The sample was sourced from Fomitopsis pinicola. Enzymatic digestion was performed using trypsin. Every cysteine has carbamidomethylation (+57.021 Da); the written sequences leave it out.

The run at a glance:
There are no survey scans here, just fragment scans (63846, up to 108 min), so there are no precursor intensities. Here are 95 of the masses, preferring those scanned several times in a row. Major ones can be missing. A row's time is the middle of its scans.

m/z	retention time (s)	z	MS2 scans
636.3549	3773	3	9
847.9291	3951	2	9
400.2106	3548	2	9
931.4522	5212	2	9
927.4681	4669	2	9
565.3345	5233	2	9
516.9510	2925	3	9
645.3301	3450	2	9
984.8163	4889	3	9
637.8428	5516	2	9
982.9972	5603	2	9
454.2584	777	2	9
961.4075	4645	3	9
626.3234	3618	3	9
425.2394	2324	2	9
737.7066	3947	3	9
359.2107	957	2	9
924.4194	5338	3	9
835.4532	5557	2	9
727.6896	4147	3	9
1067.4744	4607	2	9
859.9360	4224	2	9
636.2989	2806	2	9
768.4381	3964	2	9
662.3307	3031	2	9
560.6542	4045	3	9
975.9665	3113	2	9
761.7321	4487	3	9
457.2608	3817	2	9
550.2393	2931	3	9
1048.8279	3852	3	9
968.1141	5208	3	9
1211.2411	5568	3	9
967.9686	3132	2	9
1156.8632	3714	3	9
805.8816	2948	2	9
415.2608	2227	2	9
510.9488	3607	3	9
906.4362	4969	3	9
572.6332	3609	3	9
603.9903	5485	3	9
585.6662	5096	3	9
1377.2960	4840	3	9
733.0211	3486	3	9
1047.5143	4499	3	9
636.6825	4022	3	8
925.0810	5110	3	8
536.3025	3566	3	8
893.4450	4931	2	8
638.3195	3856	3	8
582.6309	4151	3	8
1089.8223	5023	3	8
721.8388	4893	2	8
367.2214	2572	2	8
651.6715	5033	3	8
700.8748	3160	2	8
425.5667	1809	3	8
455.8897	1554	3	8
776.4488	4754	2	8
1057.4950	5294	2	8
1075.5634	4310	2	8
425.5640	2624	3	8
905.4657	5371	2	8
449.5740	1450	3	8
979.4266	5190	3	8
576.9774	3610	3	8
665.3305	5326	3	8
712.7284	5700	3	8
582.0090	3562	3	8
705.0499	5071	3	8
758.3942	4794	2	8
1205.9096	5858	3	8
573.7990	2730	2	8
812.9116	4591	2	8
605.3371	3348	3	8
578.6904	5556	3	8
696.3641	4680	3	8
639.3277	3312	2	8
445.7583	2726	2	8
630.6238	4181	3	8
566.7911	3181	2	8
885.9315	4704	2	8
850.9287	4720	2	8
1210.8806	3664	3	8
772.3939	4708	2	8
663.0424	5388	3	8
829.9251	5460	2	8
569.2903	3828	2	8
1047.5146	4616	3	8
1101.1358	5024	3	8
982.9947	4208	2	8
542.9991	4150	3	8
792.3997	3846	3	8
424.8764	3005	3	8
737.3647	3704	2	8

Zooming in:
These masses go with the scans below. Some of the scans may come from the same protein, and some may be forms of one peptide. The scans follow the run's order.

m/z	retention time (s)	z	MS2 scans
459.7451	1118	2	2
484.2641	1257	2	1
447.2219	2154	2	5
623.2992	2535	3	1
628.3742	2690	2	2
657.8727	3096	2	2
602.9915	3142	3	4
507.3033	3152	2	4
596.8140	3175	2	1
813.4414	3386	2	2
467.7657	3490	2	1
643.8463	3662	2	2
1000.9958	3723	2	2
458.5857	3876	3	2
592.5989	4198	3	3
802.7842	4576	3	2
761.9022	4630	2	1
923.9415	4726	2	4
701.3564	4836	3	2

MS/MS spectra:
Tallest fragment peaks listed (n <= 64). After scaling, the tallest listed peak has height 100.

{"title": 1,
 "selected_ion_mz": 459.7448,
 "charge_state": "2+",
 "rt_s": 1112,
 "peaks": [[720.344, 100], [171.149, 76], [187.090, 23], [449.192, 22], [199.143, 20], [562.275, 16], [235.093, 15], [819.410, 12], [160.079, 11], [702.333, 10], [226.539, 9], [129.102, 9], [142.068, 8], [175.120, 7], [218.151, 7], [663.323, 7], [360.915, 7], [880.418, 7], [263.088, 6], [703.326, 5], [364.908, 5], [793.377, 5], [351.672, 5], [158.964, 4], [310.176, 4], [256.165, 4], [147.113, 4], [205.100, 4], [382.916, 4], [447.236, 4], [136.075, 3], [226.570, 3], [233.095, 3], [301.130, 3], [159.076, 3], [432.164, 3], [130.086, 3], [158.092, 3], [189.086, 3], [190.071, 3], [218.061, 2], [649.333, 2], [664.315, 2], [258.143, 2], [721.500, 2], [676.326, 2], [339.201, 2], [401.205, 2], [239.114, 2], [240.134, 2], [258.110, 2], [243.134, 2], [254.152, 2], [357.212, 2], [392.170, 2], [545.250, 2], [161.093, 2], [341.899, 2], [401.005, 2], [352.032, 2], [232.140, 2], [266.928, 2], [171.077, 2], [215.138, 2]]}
Ion assignments: 175.120 is y1 +R, 232.140 is y2 +G, 392.170 is y3 +C, 449.192 is y4 +G, 562.275 is y5 +I, 663.323 is y6 +T, 720.344 is y7 +G, 819.410 is y8 +V, 199.143 is b2 +VV, 256.165 is b3 +G, 357.212 is b4 +T, 158.092 is y1-NH3, 432.164 is y4-NH3, 545.250 is y5-NH3, 702.333 is y7-H2O, 351.672 is y7-H2O(2+), 401.205 is y8-H2O(2+), 339.201 is b4-H2O, 171.149 is a2, 159.076 is GT internal, 215.138 is TI internal, 218.061 is GC internal, 240.134 is VGT-H2O internal, 258.143 is VGT internal
Peptide call: VVGTIGCGR (0.99)
From: Formate dehydrogenase (FOMPIDRAFT_1039841, S8G416, Fomitopsis schrenkii)
Likely co-fragmented peptide: MMMTSGSTTHYK (3+), giving 147.113 is y1, 263.088 is b2, 310.176 is y2, 447.236 is y3, 649.333 is y5, 793.377 is y7, 880.418 is y8

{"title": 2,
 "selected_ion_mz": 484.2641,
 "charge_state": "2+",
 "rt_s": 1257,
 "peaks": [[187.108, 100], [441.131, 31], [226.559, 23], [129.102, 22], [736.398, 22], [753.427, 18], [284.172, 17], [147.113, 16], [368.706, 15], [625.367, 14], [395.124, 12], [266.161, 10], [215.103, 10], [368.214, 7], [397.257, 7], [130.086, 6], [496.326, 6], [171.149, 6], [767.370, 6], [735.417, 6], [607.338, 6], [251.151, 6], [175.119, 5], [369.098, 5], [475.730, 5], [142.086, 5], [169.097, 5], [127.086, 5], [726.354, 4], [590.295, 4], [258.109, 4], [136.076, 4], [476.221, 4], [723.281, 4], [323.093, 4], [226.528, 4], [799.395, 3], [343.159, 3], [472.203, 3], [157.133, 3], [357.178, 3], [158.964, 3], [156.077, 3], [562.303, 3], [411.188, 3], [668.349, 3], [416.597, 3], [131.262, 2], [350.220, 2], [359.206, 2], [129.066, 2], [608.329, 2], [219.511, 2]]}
Ion assignments: 147.113 is y1 +K, 284.172 is y2 +H, 397.257 is y3 +L, 496.326 is y4 +V, 625.367 is y5 +E, 753.427 is y6 +Q, 215.103 is b2 +DV, 343.159 is b3 +Q, 472.203 is b4 +E, 129.102 is y1-H2O, 130.086 is y1-NH3, 266.161 is y2-H2O, 735.417 is y6-H2O, 736.398 is y6-NH3, 368.214 is y6-H2O(2+), 368.706 is y6-NH3(2+), 187.108 is a2, 251.151 is LH internal, 258.109 is QE internal, 350.220 is VLH internal, 357.178 is VQE internal
Peptide call: DVQEVLHK (0.99)
From: PPM-type phosphatase domain-containing protein (FOMPIDRAFT_1167964, S8DXY5, Fomitopsis schrenkii)

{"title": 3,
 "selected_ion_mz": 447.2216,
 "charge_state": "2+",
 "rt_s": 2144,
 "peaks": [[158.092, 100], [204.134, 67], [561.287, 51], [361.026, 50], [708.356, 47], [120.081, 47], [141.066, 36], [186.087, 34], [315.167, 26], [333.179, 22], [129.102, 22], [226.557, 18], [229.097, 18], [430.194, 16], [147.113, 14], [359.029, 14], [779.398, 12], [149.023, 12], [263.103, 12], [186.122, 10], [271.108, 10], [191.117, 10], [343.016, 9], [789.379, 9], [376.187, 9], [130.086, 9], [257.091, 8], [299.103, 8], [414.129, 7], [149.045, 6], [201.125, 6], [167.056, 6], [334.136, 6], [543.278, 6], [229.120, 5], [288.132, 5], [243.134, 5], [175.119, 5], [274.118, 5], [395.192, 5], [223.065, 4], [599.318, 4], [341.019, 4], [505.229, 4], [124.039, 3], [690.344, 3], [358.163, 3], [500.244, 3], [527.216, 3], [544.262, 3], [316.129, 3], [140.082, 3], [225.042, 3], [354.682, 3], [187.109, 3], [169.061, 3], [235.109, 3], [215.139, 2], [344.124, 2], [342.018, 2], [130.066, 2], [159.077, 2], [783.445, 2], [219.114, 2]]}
Ion assignments: 147.113 is y1 +K, 204.134 is y2 +G, 333.179 is y3 +E, 561.287 is y5 +DL, 708.356 is y6 +F, 354.682 is y6(2+), 779.398 is y7 +A, 186.087 is b2 +NA, 129.102 is y1-H2O, 130.086 is y1-NH3, 186.122 is y2-H2O, 187.109 is y2-NH3, 315.167 is y3-H2O, 543.278 is y5-H2O, 544.262 is y5-NH3, 690.344 is y6-H2O, 169.061 is b2-NH3, 316.129 is b3-NH3, 158.092 is a2, 191.117 is AF-CO internal, 201.125 is DL-CO internal, 215.139 is LE-CO internal, 219.114 is AF internal, 229.120 is DL internal, 235.109 is FD-CO internal, 243.134 is LE internal, 263.103 is FD internal, 358.163 is DLE internal, 376.187 is FDL internal, 505.229 is FDLE internal, 120.081 is immonium F
Peptide call: NAFDLEGK (0.99)
From: Formate dehydrogenase (FOMPIDRAFT_1039841, S8G416, Fomitopsis schrenkii)

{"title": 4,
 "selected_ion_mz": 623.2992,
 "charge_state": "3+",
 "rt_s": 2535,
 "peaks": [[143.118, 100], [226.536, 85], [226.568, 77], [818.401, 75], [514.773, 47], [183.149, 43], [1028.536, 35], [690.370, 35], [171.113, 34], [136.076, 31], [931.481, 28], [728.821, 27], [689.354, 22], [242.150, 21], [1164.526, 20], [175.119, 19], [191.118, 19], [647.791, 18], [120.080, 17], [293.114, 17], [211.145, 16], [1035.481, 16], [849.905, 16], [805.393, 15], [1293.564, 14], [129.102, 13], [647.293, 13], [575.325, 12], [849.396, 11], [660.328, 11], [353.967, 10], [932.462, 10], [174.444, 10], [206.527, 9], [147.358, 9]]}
Ion assignments: 175.119 is y1 +R, 690.370 is y6, 805.393 is y7 +D, 1035.481 is y9 +TE, 1164.526 is y10 +E, 1293.564 is y11 +E, 647.293 is y11(2+), 728.821 is y12(2+) +Y, 849.396 is y15(2+) +AGI, 171.113 is b2 +AV, 242.150 is b3 +A, 575.325 is b6 +GIY, 143.118 is a2, 136.076 is immonium Y, 647.791 is y11(2+) M+1, 849.905 is y15(2+) M+1
Peptide call: AVAGIYEETEDGKGSWR (0.99)
From: PPM-type phosphatase domain-containing protein (FOMPIDRAFT_1167964, S8DXY5, Fomitopsis schrenkii)
Likely co-fragmented peptide: FAPIEEAQVSR (2+), giving 689.354 is y6, 818.401 is y7, 931.481 is y8, 1028.536 is y9

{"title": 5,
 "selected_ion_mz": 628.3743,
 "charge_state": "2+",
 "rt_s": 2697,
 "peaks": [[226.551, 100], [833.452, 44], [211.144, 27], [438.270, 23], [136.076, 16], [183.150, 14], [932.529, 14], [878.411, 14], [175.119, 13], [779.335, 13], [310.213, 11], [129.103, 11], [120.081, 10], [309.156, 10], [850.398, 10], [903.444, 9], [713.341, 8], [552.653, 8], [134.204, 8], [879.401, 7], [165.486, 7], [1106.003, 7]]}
Ion assignments: 438.270 is y4, 833.452 is y8, 932.529 is y9 +V, 211.144 is b2 +IP, 129.103 is y1-H2O, 183.150 is a2, 309.156 is PNP internal, 310.213 is PIV internal
Peptide call: IPIVPSPNPPPK (0.90)
From: Protein kinase domain-containing protein (FOMPIDRAFT_1035546, S8EDT8, Fomitopsis schrenkii)

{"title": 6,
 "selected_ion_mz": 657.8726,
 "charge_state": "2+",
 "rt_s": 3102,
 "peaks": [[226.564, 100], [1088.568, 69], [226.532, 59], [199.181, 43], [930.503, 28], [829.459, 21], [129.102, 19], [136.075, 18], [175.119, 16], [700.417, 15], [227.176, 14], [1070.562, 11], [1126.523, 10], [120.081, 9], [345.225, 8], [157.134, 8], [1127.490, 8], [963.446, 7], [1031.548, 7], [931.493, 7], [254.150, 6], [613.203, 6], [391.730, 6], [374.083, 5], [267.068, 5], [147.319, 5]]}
Ion assignments: 175.119 is y1 +R, 345.225 is y3 +GI, 700.417 is y6 +NQL, 829.459 is y7 +E, 930.503 is y8 +T, 1031.548 is y9 +T, 1088.568 is y10 +G, 227.176 is b2 +LL, 1070.562 is y10-H2O, 199.181 is a2
Peptide call: LLGTTENQLGIR (0.99)
From: Formate dehydrogenase (FOMPIDRAFT_1039841, S8G416, Fomitopsis schrenkii)

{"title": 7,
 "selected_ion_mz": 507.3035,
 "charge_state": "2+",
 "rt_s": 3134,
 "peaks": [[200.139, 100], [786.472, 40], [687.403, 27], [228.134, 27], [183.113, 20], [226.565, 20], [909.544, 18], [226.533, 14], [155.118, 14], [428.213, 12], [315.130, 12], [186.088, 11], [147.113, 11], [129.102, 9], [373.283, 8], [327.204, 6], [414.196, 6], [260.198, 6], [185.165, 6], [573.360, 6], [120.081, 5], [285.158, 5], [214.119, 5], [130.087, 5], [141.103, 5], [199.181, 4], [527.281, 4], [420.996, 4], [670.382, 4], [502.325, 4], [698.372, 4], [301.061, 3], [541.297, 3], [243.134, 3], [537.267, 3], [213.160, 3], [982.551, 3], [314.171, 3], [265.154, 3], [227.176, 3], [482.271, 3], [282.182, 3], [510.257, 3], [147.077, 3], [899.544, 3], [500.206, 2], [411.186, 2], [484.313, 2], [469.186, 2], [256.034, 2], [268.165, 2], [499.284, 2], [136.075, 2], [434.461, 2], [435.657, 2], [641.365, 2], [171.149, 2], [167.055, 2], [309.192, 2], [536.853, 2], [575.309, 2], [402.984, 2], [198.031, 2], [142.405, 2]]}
Ion assignments: 147.113 is y1 +K, 260.198 is y2 +L, 373.283 is y3 +L, 502.325 is y4 +E, 573.360 is y5 +A, 687.403 is y6 +N, 786.472 is y7 +V, 228.134 is b2 +NL, 327.204 is b3 +V, 129.102 is y1-H2O, 130.087 is y1-NH3, 484.313 is y4-H2O, 670.382 is y6-NH3, 309.192 is b3-H2O, 200.139 is a2, 185.165 is LV-CO internal, 186.088 is NA internal, 199.181 is LL-CO internal, 213.160 is LV internal, 214.119 is VN internal, 227.176 is LL internal, 243.134 is EL internal, 285.158 is VNA internal, 314.171 is AEL internal, 315.130 is NAE internal, 414.196 is VNAE internal, 428.213 is NAEL internal
Peptide call: NLVNAELLK (0.99)
From: Formate dehydrogenase (FOMPIDRAFT_1039841, S8G416, Fomitopsis schrenkii)

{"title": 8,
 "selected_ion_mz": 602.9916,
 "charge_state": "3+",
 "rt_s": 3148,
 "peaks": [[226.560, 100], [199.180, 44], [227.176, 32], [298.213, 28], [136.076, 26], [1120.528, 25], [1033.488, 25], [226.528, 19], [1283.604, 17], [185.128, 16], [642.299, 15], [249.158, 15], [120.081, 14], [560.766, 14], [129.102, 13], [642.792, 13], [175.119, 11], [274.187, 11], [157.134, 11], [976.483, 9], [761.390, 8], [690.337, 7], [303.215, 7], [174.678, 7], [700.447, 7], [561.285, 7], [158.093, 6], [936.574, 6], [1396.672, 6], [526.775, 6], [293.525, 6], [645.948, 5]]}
Ion assignments: 175.119 is y1 +R, 303.215 is y2 +K, 690.337 is y5 +EEE, 1033.488 is y10, 1120.528 is y11 +S, 560.766 is y11(2+), 642.299 is y12(2+) +Y, 1396.672 is y13 +L, 227.176 is b2 +IL, 298.213 is b3 +A, 158.093 is y1-NH3, 199.180 is a2, 157.134 is LA-CO internal, 185.128 is LA internal, 136.076 is immonium Y
Peptide call: ILAILYSGGSAAEEEKR (0.99)
From: Formate dehydrogenase (FOMPIDRAFT_1039841, S8G416, Fomitopsis schrenkii)

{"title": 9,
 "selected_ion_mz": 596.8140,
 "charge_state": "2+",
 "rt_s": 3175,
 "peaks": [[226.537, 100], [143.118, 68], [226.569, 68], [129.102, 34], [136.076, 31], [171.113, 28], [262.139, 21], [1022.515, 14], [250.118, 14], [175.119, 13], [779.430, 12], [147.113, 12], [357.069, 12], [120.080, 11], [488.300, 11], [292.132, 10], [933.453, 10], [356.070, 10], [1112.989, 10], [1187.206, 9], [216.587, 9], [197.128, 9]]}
Ion assignments: 147.113 is y1 +K, 262.139 is y2 +D, 779.430 is y6, 1022.515 is y8 +EN, 171.113 is b2 +GL, 129.102 is y1-H2O, 143.118 is a2, 136.076 is immonium Y
Peptide call: GLENYQLLDK (0.99)
From: Protein kinase domain-containing protein (FOMPIDRAFT_1035546, S8EDT8, Fomitopsis schrenkii)

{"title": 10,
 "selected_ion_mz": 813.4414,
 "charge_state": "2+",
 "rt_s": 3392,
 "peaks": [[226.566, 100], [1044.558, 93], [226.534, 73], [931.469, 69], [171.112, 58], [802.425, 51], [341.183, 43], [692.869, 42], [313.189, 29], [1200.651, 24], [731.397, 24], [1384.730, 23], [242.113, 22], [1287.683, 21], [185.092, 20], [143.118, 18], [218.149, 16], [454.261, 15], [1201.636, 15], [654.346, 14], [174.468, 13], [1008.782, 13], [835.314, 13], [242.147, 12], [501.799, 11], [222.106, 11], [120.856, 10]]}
Ion assignments: 218.149 is y2 +AK, 731.397 is y7, 802.425 is y8 +A, 931.469 is y9 +E, 1044.558 is y10 +I, 1200.651 is y12 +GV, 1287.683 is y13 +S, 1384.730 is y14 +P, 692.869 is y14(2+), 171.112 is b2 +VA, 242.147 is b3 +A, 143.118 is a2, 185.092 is PS internal, 242.113 is PSG internal, 341.183 is PSGV internal
Peptide call: VAAPSGVIEAGEVEVAK (0.99)
From: Autophagy-related protein 3 (FOMPIDRAFT_1021827, S8EHH8, Fomitopsis schrenkii)

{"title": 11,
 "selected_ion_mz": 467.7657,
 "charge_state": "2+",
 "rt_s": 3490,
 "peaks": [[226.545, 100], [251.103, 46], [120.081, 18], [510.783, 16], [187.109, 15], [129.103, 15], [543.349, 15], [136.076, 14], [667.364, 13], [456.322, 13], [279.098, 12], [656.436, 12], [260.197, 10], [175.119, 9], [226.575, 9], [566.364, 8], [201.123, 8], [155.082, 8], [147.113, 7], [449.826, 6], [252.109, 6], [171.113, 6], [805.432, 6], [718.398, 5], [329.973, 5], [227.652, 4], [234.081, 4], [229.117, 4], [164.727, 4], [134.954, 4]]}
Ion assignments: 147.113 is y1 +K, 260.197 is y2 +L, 456.322 is y4 +PV, 543.349 is y5 +S, 656.436 is y6 +L, 279.098 is b2 +DY, 129.103 is y1-H2O, 251.103 is a2, 136.076 is immonium Y
Peptide call: DYLSPVLK (0.99)
From: Autophagy-related protein 3 (FOMPIDRAFT_1021827, S8EHH8, Fomitopsis schrenkii)

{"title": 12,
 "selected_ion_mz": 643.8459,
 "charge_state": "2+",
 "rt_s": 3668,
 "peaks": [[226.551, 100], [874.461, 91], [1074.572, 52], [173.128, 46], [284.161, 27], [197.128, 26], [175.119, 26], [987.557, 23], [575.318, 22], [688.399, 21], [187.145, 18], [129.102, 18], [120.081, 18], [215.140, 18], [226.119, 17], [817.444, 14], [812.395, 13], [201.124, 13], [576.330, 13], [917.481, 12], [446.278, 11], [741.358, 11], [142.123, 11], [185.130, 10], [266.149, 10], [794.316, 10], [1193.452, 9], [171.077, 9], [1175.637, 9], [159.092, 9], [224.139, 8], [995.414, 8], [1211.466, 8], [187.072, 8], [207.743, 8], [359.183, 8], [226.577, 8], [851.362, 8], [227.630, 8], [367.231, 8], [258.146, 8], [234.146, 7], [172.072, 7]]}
Ion assignments: none
Peptide call: unassigned

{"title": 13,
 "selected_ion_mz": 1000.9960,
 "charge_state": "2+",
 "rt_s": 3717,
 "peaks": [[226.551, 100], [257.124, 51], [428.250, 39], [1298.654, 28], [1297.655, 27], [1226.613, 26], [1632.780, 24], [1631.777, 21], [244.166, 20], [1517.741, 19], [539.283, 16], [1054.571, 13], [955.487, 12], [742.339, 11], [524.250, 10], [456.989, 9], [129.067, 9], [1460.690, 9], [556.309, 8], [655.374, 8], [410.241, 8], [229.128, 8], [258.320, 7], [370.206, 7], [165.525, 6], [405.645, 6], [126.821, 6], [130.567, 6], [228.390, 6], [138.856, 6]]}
Ion assignments: 244.166 is y2 +PK, 428.250 is y4 +PS, 556.309 is y5 +Q, 655.374 is y6 +V, 955.487 is y8 +WN, 1054.571 is y9 +V, 1226.613 is y11 +GD, 1297.655 is y12 +A, 1517.741 is y14 +GY, 1631.777 is y15 +N, 129.067 is b2 +AG, 257.124 is b3 +Q, 370.206 is b4 +I, 410.241 is y4-H2O, 539.283 is y5-NH3, 524.250 is b6-NH3, 229.128 is a3, 1298.654 is y12 M+1, 1632.780 is y15 M+1
Peptide call: AGQINGYAGDVWNVQPSPK (0.99)
From: Formate dehydrogenase (FOMPIDRAFT_1039841, S8G416, Fomitopsis schrenkii)

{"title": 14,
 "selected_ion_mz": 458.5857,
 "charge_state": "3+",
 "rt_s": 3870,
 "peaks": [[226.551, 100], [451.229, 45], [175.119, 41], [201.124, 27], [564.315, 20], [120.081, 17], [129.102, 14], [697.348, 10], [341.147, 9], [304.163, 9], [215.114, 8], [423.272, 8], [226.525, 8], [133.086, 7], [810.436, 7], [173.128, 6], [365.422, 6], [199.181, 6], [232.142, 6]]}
Ion assignments: 175.119 is y1 +R, 304.163 is y2 +E, 451.229 is y3 +F, 564.315 is y4 +L, 697.348 is b6, 810.436 is b7 +L, 201.124 is a2, 341.147 is PEN internal, 120.081 is immonium F
Peptide call: DIKPENLLFER (0.99)
From: Protein kinase domain-containing protein (FOMPIDRAFT_1035546, S8EDT8, Fomitopsis schrenkii)

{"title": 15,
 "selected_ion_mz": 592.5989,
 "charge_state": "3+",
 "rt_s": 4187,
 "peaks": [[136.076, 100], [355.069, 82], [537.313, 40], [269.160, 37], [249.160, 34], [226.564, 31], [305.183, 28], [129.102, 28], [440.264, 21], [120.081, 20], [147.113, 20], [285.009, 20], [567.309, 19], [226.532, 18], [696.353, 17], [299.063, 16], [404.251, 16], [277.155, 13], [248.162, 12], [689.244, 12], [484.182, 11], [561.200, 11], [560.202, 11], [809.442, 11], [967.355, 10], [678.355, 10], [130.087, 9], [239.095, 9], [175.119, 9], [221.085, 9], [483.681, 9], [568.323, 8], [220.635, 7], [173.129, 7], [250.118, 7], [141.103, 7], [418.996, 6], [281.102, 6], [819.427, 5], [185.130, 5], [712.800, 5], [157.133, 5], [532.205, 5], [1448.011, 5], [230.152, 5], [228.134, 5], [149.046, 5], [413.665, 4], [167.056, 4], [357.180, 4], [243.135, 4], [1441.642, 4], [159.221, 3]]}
Ion assignments: none
Peptide call: not identified

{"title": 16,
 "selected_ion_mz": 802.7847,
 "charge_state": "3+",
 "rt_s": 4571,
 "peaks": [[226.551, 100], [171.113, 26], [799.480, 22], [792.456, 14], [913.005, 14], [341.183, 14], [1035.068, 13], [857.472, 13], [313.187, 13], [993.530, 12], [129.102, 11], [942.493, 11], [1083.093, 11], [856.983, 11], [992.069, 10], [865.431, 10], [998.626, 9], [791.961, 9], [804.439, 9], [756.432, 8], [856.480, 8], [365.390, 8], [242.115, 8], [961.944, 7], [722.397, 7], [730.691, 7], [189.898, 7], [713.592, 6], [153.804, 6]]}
Compared with scan 10, the neutral mass is about 780.46 Da heavier. The peaks in common include that scan's b2. Moved by the same mass, divided by the ion's charge: that scan's y2 to 998.626 (y9 here), y14(2+) to 1083.093 (y21(2+) here).
Ion assignments: 799.480 is y7, 998.626 is y9 +AK, 756.432 is y14(2+), 791.961 is y15(2+) +A, 856.480 is y16(2+) +E, 913.005 is y17(2+) +I, 1083.093 is y21(2+), 171.113 is b2 +VA, 804.439 is b17(2+), 242.115 is PSG internal, 341.183 is PSGV internal, 792.456 is y15(2+) M+1, 856.983 is y16(2+) M+1
Peptide call: VAAPSGVIEAGEVEVAKGNLLQVR (0.90)
From: Autophagy-related protein 3 (FOMPIDRAFT_1021827, S8EHH8, Fomitopsis schrenkii)

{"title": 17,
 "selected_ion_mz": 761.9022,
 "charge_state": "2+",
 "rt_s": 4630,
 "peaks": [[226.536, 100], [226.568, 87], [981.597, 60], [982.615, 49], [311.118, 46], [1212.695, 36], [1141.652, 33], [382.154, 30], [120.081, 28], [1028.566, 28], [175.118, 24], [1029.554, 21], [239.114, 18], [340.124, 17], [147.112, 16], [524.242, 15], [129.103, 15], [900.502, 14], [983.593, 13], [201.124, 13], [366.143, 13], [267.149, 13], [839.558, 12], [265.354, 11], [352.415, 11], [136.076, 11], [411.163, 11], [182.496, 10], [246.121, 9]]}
Ion assignments: 175.118 is y1 +R, 900.502 is y7, 1028.566 is y8 +Q, 1141.652 is y9 +I, 1212.695 is y10 +A, 311.118 is b2 +(+42.01)-MH, 382.154 is b3 +A
Peptide call: (+42.01)-MHAIQQQLWAVR (0.90)
From: Autophagy-related protein 3 (FOMPIDRAFT_1021827, S8EHH8, Fomitopsis schrenkii)

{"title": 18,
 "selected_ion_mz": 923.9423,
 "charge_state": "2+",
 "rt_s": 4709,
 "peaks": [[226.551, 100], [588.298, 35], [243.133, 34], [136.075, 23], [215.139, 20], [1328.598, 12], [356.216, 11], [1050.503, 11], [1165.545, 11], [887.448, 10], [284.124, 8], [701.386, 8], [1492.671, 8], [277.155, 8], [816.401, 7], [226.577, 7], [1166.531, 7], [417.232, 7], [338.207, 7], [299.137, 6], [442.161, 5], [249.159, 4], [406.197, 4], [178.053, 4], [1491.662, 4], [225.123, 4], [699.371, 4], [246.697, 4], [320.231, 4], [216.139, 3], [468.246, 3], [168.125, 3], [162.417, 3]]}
Ion assignments: 588.298 is y6, 701.386 is y7 +L, 816.401 is y8 +D, 887.448 is y9 +A, 1050.503 is y10 +Y, 1165.545 is y11 +D, 1328.598 is y12 +Y, 1491.662 is y13 +Y, 243.133 is b2 +EL, 356.216 is b3 +L, 225.123 is b2-H2O, 338.207 is b3-H2O, 215.139 is a2, 249.159 is LY-CO internal, 277.155 is LY internal, 284.124 is PAD internal, 442.161 is YYD internal, 136.075 is immonium Y
Peptide call: ELLYYDYADLPADASK (0.99)
From: Formate dehydrogenase (FOMPIDRAFT_1039841, S8G416, Fomitopsis schrenkii)

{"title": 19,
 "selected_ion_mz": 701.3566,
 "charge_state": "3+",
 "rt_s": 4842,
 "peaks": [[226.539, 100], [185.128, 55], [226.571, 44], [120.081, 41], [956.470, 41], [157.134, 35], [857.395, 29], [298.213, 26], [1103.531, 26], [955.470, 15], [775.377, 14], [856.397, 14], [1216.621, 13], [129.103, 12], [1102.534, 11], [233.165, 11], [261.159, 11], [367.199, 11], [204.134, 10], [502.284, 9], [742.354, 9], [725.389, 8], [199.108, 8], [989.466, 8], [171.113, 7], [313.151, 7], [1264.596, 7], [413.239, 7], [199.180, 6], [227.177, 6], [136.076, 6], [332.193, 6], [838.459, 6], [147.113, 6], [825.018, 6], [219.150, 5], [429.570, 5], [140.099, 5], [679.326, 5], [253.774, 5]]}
Ion assignments: 147.113 is y1 +K, 502.284 is y4 +HAF, 775.377 is y7 +SAD, 989.466 is y9 +DV, 1264.596 is y11 +FQ, 199.108 is b2 +TP, 413.239 is b4 +LT, 725.389 is b7 +PSQ, 838.459 is b8 +I, 129.103 is y1-H2O, 171.113 is a2, 120.081 is immonium F
Peptide call: TPLTPSQIFQDVSADHAFK (0.90)
From: Autophagy-related protein 3 (FOMPIDRAFT_1021827, S8EHH8, Fomitopsis schrenkii)

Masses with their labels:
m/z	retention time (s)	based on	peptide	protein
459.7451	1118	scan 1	VVGTIGCGR	Formate dehydrogenase (S8G416)
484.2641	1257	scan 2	DVQEVLHK	PPM-type phosphatase domain-containing protein (S8DXY5)
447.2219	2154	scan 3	NAFDLEGK	Formate dehydrogenase (S8G416)
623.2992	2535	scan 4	AVAGIYEETEDGKGSWR	PPM-type phosphatase domain-containing protein (S8DXY5)
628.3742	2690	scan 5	IPIVPSPNPPPK	Protein kinase domain-containing protein (S8EDT8)
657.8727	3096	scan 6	LLGTTENQLGIR	Formate dehydrogenase (S8G416)
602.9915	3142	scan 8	ILAILYSGGSAAEEEKR	Formate dehydrogenase (S8G416)
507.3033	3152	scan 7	NLVNAELLK	Formate dehydrogenase (S8G416)
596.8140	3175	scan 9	GLENYQLLDK	Protein kinase domain-containing protein (S8EDT8)
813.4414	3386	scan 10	VAAPSGVIEAGEVEVAK	Autophagy-related protein 3 (S8EHH8)
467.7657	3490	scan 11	DYLSPVLK	Autophagy-related protein 3 (S8EHH8)
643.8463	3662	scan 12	unknown	-
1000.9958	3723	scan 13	AGQINGYAGDVWNVQPSPK	Formate dehydrogenase (S8G416)
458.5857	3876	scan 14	DIKPENLLFER	Protein kinase domain-containing protein (S8EDT8)
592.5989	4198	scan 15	unknown	-
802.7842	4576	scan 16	VAAPSGVIEAGEVEVAKGNLLQVR	Autophagy-related protein 3 (S8EHH8)
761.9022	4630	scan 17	(+42.01)-MHAIQQQLWAVR	Autophagy-related protein 3 (S8EHH8)
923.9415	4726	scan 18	ELLYYDYADLPADASK	Formate dehydrogenase (S8G416)
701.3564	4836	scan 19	TPLTPSQIFQDVSADHAFK	Autophagy-related protein 3 (S8EHH8)

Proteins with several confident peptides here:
- Scans 1, 3, 6, 7, 8, 13 and 18: 7 peptides of Formate dehydrogenase (FOMPIDRAFT_1039841, S8G416, Fomitopsis schrenkii). These scans cover residues 3-31, 156-172, 188-203, 235-243 and 271-289 of its 358 residues.
- Scans 2 and 4: 2 peptides of PPM-type phosphatase domain-containing protein (FOMPIDRAFT_1167964, S8DXY5, Fomitopsis schrenkii). These scans cover residues 270-286 and 343-350 of its 531 residues.
- Scans 5, 9 and 14: 3 peptides of Protein kinase domain-containing protein (FOMPIDRAFT_1035546, S8EDT8, Fomitopsis schrenkii). These scans cover residues 104-113 and 249-271 of its 599 residues.
- Scans 10, 11, 16, 17 and 19: 5 peptides of Autophagy-related protein 3 (FOMPIDRAFT_1021827, S8EHH8, Fomitopsis schrenkii). These scans cover residues 1-20, 189-212 and 239-257 of its 373 residues.